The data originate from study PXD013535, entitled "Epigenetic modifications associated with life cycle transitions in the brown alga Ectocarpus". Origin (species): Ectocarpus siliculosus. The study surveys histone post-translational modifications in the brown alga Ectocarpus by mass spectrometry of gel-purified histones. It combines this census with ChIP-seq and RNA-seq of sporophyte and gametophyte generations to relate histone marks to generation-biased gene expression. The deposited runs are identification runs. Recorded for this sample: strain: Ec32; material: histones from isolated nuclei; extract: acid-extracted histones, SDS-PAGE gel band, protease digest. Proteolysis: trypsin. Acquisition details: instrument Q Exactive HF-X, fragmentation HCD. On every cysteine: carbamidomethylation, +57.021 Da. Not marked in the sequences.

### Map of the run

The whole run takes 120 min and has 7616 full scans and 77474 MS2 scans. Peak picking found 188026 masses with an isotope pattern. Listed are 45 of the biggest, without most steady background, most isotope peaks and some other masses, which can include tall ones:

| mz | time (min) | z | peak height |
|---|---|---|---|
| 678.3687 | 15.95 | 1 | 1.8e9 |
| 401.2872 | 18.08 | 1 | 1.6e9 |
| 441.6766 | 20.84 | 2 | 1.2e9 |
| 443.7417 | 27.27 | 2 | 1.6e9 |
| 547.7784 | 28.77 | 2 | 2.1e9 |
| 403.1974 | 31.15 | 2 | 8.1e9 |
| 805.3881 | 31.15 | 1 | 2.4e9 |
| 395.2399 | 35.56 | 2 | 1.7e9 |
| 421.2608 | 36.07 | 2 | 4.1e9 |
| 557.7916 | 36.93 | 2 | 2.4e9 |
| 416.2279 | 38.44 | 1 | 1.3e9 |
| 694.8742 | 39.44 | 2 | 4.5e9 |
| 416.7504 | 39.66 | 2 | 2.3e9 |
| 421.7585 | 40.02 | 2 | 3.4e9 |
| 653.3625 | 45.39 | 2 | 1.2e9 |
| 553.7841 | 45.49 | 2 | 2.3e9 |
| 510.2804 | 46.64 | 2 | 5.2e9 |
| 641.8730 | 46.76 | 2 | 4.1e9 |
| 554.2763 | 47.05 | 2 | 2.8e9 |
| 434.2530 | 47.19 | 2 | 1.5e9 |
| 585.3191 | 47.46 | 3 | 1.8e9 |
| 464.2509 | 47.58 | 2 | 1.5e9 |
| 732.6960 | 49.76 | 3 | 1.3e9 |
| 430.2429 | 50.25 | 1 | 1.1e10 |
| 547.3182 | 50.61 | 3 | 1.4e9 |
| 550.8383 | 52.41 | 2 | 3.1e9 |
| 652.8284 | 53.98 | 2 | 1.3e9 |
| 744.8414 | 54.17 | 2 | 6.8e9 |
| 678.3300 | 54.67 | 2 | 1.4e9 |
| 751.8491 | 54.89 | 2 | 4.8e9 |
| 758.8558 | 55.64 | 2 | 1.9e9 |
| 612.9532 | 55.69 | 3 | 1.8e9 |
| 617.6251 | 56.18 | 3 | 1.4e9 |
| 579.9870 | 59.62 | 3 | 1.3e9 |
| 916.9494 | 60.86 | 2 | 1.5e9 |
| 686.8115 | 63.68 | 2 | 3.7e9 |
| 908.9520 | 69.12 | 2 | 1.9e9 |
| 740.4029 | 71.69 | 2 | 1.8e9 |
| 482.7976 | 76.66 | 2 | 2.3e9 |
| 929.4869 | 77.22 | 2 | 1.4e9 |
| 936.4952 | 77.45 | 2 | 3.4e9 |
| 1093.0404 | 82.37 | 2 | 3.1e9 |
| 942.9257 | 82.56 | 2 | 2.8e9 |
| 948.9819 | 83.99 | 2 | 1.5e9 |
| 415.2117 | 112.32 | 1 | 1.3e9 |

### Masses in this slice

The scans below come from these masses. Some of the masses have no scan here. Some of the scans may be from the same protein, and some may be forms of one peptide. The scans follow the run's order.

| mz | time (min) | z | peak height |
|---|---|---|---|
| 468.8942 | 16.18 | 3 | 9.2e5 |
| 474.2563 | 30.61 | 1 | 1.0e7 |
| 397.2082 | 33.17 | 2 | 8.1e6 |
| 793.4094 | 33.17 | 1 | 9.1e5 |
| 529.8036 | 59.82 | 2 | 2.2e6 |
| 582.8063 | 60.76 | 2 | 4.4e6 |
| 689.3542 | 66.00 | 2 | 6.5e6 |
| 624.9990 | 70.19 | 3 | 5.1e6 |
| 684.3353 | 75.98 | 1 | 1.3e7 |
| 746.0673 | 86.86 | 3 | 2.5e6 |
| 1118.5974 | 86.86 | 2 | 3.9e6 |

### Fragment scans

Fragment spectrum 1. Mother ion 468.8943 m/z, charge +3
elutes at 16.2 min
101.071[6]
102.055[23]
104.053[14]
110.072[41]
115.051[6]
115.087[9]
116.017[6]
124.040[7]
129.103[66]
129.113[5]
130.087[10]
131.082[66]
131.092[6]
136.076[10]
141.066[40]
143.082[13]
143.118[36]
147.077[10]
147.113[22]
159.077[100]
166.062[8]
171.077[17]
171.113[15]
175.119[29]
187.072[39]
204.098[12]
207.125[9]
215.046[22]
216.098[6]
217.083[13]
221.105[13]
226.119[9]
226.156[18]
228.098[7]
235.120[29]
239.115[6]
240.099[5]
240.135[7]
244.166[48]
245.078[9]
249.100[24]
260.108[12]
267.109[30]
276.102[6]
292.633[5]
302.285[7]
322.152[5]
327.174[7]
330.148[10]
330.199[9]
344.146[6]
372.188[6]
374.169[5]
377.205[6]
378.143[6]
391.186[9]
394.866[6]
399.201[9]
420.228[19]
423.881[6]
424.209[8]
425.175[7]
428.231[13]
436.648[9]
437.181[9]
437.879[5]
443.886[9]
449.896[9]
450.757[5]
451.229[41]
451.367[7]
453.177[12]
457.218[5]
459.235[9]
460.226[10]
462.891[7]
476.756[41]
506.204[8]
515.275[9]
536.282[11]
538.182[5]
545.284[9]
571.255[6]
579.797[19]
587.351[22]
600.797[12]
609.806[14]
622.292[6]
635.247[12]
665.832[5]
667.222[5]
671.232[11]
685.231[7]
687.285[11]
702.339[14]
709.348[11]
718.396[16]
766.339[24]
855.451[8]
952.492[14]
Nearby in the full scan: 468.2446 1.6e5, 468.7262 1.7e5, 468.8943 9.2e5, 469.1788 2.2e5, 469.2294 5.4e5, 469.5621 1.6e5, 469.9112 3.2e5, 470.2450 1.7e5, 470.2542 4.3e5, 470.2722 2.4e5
Explained peaks:
101.071  immonium Q
102.055  immonium E
104.053  immonium M
110.072  immonium H
129.103  y1-H2O
130.087  y1-NH3
147.113  y1
159.077  a2
187.072  b2
226.156  y2-H2O
244.166  y2
344.146  b6^2
425.175  a4
428.231  y7^2
453.177  b4
462.891  p-H2O^3
476.756  y8^2
536.282  y9-H2O^2
545.284  y9^2
587.351  y5
600.797  y10-H2O^2
609.806  y10^2
687.285  b6
709.348  internal-PHMSQK
718.396  y6
855.451  y7
Peptide: GEEHPHMSQKPK (99%)
Protein: Large ribosomal subunit protein uL13c (rpl13, D1J730)

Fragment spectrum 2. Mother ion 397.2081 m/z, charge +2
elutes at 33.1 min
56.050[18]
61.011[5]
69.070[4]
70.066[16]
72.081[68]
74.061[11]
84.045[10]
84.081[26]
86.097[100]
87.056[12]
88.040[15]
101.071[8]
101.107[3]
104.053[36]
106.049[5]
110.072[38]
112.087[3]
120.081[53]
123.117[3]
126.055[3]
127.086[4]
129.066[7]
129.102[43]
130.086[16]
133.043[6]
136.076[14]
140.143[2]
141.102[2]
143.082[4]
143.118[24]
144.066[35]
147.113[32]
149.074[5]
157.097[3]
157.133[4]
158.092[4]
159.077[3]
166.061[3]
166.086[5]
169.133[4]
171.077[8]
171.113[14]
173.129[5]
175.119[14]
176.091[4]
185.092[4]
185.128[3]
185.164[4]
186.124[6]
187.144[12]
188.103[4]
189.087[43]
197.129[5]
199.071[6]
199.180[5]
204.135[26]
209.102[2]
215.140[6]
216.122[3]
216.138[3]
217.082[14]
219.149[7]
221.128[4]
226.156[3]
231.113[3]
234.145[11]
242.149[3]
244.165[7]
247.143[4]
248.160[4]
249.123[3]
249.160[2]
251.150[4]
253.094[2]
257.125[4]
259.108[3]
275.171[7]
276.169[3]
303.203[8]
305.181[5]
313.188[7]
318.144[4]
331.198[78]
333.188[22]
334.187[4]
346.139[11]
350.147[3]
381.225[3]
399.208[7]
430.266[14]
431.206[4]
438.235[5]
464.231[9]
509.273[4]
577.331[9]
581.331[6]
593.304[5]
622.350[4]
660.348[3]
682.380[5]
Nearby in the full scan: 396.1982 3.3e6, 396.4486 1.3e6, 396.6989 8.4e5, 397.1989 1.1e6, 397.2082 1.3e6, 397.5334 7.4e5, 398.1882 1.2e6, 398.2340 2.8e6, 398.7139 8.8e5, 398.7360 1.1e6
Explained peaks:
70.066  immonium P
72.081  immonium V
74.061  immonium T
84.081  immonium K-NH3
88.040  a1
101.107  immonium K
120.081  immonium F
129.102  y1-H2O
130.086  y1-NH3
147.113  y1
189.087  a2
199.071  b2-H2O
217.082  b2
234.145  y2
313.188  y3-H2O
331.198  y3
346.139  b3-H2O
430.266  y4
577.331  y5
Peptide: DTFVPSK (85%); anything else (15%)
Protein: Large ribosomal subunit protein uL13c (rpl13, D1J730)

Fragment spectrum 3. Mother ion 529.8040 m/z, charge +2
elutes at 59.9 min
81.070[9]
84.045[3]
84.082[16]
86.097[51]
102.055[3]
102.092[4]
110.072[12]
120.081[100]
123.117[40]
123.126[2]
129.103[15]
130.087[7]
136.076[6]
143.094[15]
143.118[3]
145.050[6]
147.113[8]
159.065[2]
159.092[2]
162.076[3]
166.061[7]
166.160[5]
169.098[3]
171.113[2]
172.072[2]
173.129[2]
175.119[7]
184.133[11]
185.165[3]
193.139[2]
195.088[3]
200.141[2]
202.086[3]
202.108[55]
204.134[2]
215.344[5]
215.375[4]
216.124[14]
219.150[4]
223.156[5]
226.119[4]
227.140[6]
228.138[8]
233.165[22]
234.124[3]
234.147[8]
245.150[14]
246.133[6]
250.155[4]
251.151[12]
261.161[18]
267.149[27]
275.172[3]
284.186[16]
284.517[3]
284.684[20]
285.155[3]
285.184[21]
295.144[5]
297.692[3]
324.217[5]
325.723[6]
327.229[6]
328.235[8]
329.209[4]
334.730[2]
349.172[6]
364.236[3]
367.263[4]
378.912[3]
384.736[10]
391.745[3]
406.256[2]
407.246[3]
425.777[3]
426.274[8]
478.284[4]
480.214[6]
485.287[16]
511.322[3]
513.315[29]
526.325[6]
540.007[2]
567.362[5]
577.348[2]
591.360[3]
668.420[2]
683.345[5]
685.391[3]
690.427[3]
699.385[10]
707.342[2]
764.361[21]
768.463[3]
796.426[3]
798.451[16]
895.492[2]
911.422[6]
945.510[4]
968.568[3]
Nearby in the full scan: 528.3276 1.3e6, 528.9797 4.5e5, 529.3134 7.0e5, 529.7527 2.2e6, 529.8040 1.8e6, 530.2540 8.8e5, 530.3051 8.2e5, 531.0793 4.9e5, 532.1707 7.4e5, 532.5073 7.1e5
Explained peaks:
84.045  immonium Q-NH3
86.097  immonium L/I
120.081  immonium F
175.119  y1
233.165  a2
261.161  b2
513.315  y4
699.385  y6
798.451  y7
945.510  y8
Peptide: IFVADPLQR (95%)
Protein: non-specific serine/threonine protein kinase (CAMK, D7G6D0)
Probable co-eluting peptide: FFGNLMDSK, 2+, precursor 529.75. Ions: y1 147.113, y2 234.147, b2 295.144, y3 349.172, y4 480.214, y6 707.342, y7 764.361

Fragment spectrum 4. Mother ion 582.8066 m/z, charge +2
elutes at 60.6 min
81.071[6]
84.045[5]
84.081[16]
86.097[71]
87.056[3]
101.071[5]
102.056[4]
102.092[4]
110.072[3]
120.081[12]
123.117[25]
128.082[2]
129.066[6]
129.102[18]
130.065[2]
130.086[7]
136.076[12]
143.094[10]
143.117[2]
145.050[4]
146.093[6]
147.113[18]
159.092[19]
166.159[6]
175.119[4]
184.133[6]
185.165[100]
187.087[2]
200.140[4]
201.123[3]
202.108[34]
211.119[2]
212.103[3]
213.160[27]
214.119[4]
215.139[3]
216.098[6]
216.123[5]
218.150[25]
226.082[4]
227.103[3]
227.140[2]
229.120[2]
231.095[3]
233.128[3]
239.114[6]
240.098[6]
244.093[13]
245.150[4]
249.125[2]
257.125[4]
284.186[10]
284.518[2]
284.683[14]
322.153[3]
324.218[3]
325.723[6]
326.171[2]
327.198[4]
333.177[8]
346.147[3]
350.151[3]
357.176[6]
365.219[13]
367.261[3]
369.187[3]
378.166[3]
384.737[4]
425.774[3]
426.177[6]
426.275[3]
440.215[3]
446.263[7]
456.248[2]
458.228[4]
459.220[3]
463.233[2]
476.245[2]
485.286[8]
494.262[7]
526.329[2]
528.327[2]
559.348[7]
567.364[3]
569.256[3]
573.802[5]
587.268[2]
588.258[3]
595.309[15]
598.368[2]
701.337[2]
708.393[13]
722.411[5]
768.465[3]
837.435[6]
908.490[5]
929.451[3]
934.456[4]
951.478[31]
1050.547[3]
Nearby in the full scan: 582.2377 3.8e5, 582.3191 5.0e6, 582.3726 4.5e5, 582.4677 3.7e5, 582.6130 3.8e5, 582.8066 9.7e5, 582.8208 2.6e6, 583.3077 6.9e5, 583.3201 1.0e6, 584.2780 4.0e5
Explained peaks:
84.045  immonium Q-NH3
84.081  immonium K-NH3
86.097  immonium L/I
101.071  a1
129.102  y1-H2O
130.086  y1-NH3
136.076  immonium Y
147.113  y1
159.092  immonium W
200.140  y2-H2O
201.123  y2-NH3
218.150  y2
239.114  b2-H2O
240.098  b2-NH3
257.125  b2
333.177  y3
426.177  b3-NH3
446.263  y4
463.233  internal-WYI
559.348  y5
573.802  p-H2O^2
588.258  b4-H2O
701.337  b5-H2O
722.411  y6
908.490  y7
929.451  b7-H2O
Peptide: QQWYIIDAK (99%)
Protein: Large ribosomal subunit protein uL13c (rpl13, D1J730)

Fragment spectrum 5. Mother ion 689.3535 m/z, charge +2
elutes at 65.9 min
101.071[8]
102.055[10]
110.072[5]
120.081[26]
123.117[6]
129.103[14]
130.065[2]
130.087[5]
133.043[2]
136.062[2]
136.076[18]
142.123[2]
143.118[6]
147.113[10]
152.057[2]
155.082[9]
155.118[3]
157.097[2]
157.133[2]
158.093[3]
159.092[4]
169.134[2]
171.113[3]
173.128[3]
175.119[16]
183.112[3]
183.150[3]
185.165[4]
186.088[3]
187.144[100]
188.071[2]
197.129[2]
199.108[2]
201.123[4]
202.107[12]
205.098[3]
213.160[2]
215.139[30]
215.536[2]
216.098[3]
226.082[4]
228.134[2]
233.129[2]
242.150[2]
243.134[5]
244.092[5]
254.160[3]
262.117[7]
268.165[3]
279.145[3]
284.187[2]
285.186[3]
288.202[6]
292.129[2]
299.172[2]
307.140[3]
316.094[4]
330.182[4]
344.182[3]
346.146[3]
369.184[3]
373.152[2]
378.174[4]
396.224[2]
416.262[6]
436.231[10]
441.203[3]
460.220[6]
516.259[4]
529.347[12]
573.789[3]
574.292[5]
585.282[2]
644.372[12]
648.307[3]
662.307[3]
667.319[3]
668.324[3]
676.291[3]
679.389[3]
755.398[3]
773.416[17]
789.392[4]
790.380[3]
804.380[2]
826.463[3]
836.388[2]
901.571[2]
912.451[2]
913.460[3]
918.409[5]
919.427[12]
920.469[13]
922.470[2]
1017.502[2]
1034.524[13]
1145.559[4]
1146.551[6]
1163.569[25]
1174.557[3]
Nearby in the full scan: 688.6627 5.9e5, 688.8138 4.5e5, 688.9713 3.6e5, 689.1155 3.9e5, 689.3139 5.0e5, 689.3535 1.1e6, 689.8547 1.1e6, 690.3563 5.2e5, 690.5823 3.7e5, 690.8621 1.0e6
Explained peaks:
101.071  immonium Q
102.055  immonium E
120.081  immonium F
158.093  y1-NH3
175.119  y1
187.144  a2
197.129  b2-H2O
215.139  b2
216.098  internal-EN-CO
226.082  internal-EN-H2O
242.150  internal-LQ
243.134  internal-IE
244.092  internal-EN
262.117  internal-NF
288.202  y2
344.182  b3
416.262  y3
441.203  b4-NH3
529.347  y4
644.372  y5
755.398  y6-H2O
773.416  y6
1017.502  y8-NH3
1034.524  y8
1145.559  y9-H2O
1146.551  y9-NH3
1163.569  y9
Peptide: TIENFEDLQLR (99%)
Protein: Large ribosomal subunit protein uL13c (rpl13, D1J730)

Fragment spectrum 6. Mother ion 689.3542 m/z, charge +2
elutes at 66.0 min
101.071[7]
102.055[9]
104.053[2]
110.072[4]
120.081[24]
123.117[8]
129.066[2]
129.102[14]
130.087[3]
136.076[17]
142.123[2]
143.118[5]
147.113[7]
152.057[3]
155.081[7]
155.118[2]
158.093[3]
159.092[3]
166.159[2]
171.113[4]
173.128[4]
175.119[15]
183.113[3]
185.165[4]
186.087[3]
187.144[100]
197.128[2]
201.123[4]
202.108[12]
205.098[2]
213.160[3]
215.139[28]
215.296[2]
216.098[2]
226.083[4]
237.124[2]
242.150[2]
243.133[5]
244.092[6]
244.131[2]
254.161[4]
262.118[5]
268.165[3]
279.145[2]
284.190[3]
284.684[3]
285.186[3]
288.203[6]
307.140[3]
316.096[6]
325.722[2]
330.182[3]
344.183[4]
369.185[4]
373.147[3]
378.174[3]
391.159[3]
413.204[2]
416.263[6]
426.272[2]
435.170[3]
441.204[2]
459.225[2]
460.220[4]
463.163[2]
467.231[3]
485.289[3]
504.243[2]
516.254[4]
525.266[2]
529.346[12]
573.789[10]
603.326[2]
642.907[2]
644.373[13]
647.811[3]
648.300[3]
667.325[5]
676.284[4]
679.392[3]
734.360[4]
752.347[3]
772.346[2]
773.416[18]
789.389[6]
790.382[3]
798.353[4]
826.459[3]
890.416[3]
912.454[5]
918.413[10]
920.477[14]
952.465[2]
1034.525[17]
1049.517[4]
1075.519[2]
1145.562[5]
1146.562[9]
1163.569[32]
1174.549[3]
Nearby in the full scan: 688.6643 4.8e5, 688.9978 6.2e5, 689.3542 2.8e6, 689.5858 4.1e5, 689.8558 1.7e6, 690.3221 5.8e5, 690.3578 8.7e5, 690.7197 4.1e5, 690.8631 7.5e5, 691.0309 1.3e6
Same precursor as scan 5 and at about the same time. Shared peaks include scan 5's y1, y2, y3, y4, y5, y6, y8 and y9.
Explained peaks:
101.071  immonium Q
102.055  immonium E
120.081  immonium F
158.093  y1-NH3
175.119  y1
187.144  a2
197.128  b2-H2O
215.139  b2
216.098  internal-EN-CO
226.083  internal-EN-H2O
242.150  internal-LQ
243.133  internal-IE
244.092  internal-EN
262.118  internal-NF
288.203  y2
344.183  b3
391.159  internal-ENF
416.263  y3
504.243  internal-IENF
529.346  y4
644.373  y5
773.416  y6
920.477  y7
1034.525  y8
1145.562  y9-H2O
1163.569  y9
Peptide: TIENFEDLQLR (99%)
Protein: Large ribosomal subunit protein uL13c (rpl13, D1J730)

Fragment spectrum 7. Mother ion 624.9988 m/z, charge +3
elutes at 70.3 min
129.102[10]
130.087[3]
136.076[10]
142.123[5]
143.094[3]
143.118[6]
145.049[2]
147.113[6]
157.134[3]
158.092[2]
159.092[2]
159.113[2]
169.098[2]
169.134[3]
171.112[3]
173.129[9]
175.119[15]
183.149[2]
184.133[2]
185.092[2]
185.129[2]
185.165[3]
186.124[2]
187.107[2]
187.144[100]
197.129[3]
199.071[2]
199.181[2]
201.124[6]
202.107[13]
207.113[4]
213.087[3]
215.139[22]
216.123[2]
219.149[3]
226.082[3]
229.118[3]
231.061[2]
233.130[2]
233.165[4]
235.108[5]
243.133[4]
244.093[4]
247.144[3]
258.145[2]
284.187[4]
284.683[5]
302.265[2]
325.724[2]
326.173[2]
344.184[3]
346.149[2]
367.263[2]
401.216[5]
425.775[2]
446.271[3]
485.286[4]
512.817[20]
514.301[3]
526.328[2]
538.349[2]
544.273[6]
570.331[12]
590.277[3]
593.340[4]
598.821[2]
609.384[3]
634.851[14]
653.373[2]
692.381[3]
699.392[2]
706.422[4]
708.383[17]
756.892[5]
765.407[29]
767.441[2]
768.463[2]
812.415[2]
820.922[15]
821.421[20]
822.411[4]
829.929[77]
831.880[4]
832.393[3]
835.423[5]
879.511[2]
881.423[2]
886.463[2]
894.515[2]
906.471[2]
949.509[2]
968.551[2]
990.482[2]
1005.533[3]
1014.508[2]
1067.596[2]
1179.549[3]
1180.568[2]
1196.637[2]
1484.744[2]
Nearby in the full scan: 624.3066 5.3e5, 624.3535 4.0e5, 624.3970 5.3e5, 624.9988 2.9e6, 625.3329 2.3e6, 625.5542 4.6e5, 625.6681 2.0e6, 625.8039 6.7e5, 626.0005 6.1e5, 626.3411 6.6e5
Relative to scan 6, the neutral mass is about 495.28 Da heavier. The peaks in common include that scan's b2, b3 and y1.
Explained peaks:
158.092  y1-NH3
175.119  y1
187.144  a2
197.129  b2-H2O
201.124  internal-DL-CO
215.139  b2
226.082  internal-EN-H2O
229.118  internal-DL
243.133  internal-IE
244.093  internal-EN
326.173  b3-H2O
344.184  b3
401.216  y3
512.817  y8^2
514.301  y4
570.331  y9^2
634.851  y10^2
653.373  y5-NH3
708.383  y11^2
756.892  y12-NH3^2
765.407  y12^2
820.922  y13-H2O^2
821.421  y13-NH3^2
829.929  y13^2
886.463  y14^2
894.515  y7-NH3
Peptide: TIENFEDLQLRLPER (99%)
Protein: Large ribosomal subunit protein uL13c (rpl13, D1J730)
Probable co-eluting peptide: FSVETIESTGNVAHLLR, 3+, precursor 625.00. Ions: b2 235.108, y4 538.349, y5 609.384, y8 879.511, y10 1067.596, y11 1196.637

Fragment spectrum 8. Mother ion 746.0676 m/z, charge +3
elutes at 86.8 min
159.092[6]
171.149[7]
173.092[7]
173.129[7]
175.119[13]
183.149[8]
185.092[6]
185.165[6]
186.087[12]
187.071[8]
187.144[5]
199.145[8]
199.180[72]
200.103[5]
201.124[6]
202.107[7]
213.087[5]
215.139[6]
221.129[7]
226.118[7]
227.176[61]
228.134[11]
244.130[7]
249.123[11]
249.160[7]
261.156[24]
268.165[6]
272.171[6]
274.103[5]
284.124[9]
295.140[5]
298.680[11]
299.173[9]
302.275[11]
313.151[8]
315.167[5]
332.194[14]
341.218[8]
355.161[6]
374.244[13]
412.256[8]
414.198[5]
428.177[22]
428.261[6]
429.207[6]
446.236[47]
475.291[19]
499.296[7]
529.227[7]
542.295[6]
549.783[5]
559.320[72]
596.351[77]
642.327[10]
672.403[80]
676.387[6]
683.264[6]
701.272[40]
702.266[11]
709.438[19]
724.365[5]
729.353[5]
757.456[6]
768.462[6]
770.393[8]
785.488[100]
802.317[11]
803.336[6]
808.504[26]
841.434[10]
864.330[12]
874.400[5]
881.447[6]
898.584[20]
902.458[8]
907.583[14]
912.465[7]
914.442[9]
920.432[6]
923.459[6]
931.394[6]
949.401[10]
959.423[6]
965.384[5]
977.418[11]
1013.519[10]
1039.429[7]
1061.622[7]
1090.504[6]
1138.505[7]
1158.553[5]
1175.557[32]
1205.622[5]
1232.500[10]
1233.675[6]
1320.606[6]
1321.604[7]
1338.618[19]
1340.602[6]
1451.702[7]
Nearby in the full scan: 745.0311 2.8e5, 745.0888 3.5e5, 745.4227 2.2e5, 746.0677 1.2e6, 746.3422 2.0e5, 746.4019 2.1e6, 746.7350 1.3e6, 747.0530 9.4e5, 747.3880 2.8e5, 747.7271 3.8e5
Explained peaks:
185.092  internal-PS
186.087  internal-NA
199.180  a2
221.129  internal-FT-CO
227.176  b2
228.134  internal-IN
244.130  y2-NH3
249.123  internal-FT
261.156  y2
274.103  internal-DTG
295.140  internal-PSQ-H2O
299.173  internal-INA
313.151  internal-PSQ
315.167  y3-NH3
332.194  y3
341.218  internal-IIN
374.244  b3
412.256  internal-IINA
414.198  internal-TPSQ
428.177  internal-PSQD
429.207  y4-NH3
446.236  y4
475.291  b4
529.227  internal-PSQDT
542.295  y5-NH3
559.320  y5
672.403  y6
768.462  y7-NH3
785.488  y7
881.447  y16^2
902.458  b8
923.459  y17-NH3^2
1175.557  b11
1233.675  y11
1320.606  b12-H2O
1321.604  b12-NH3
1338.618  b12
1451.702  b13
Peptide: IIFTPSQDTGDYIIIINANK (99%)
Protein: Large ribosomal subunit protein uL13c (rpl13, D1J730)
Probable co-eluting peptide: GAEEMATALDGADVVVIPAGVPR, 3+, precursor 746.72. Ions: y1 175.119, y2 272.171, y4 428.261, y5 499.296, y6 596.351, y7 709.438, y8 808.504, b9 874.400

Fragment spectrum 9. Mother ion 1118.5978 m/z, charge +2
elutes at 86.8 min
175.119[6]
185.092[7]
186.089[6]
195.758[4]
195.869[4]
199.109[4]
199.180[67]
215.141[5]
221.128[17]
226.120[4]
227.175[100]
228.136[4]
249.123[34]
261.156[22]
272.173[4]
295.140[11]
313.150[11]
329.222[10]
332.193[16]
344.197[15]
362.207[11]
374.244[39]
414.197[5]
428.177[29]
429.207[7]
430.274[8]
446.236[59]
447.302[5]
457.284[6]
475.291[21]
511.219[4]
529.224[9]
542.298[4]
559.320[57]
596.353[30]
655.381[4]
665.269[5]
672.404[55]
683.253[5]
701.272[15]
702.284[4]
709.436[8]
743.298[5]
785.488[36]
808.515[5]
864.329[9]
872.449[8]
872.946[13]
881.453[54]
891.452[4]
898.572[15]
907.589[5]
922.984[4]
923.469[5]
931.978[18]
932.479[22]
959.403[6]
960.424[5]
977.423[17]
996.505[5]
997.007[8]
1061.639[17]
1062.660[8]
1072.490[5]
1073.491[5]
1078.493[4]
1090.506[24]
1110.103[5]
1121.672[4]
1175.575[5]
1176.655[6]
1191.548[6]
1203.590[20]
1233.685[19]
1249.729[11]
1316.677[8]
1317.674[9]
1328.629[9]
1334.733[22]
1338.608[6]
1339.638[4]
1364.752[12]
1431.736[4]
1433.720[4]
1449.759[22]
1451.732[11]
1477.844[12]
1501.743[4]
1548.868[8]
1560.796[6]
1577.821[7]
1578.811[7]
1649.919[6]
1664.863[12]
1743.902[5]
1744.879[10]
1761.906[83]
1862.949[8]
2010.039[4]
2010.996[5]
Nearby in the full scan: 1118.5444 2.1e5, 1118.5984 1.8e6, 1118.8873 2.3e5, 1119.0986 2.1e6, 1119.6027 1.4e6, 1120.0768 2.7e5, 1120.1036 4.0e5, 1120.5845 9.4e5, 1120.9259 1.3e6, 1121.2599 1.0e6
The same neutral mass as scan 8, in a different charge state and at about the same time. Recurring here: scan 8's y2, y3, y4, y5, y6, y7, y11 and y16^2.
Explained peaks:
185.092  internal-PS
186.089  internal-NA
199.109  internal-TP
199.180  a2
221.128  internal-FT-CO
227.175  b2
228.136  internal-IN
249.123  internal-FT
261.156  y2
295.140  internal-PSQ-H2O
313.150  internal-PSQ
332.193  y3
344.197  internal-IFT-H2O
362.207  internal-IFT
374.244  b3
414.197  internal-TPSQ
428.177  internal-PSQD
429.207  y4-NH3
446.236  y4
457.284  b4-H2O
475.291  b4
529.224  internal-PSQDT
542.298  y5-NH3
559.320  y5
655.381  y6-NH3
672.404  y6
785.488  y7
872.449  y16-H2O^2
872.946  y16-NH3^2
881.453  y16^2
898.572  y8
923.469  y17-NH3^2
931.978  y17^2
932.479  y17^2 isotope
996.505  y18-H2O^2
997.007  y18-NH3^2
1061.639  y9
1176.655  y10
1233.685  y11
1334.733  y12
1431.736  y13-H2O
1449.759  y13
1560.796  y14-NH3
1577.821  y14
1578.811  y14 isotope
1664.863  y15
1743.902  y16-H2O
1744.879  y16-NH3
1761.906  y16
1862.949  y17
Peptide: IIFTPSQDTGDYIIIINANK (99%)
Protein: Large ribosomal subunit protein uL13c (rpl13, D1J730)
Probable co-eluting peptide: GAEEMATALDGADVVVIPAGVPR, 2+, precursor 1119.58. Ions: y1 175.119, y2 272.173, y6 596.353, y7 709.436, y11 1121.672, y13 1249.729, y14 1364.752, y15 1477.844, y16 1548.868, y17 1649.919

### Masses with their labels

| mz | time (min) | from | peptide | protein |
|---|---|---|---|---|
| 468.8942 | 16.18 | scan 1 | GEEHPHMSQKPK | rpl13 |
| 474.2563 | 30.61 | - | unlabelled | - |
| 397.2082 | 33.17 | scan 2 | DTFVPSK | rpl13 |
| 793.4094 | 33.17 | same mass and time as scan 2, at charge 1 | DTFVPSK | rpl13 |
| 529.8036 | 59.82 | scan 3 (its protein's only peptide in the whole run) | IFVADPLQR | CAMK (rests on one peptide) |
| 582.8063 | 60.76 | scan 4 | QQWYIIDAK | rpl13 |
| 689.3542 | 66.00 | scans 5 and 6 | TIENFEDLQLR | rpl13 |
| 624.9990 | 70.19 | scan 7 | TIENFEDLQLRLPER | rpl13 |
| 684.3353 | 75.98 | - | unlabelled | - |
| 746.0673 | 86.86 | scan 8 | IIFTPSQDTGDYIIIINANK | rpl13 |
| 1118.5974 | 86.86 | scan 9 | IIFTPSQDTGDYIIIINANK | rpl13 |

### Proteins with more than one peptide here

- Scans 1, 2, 4, 5, 6, 7, 8 and 9: 6 peptides of Large ribosomal subunit protein uL13c (rpl13, D1J730). These scans cover residues 3-9, 14-22, 43-62, 86-100 and 128-139 of its 143 residues.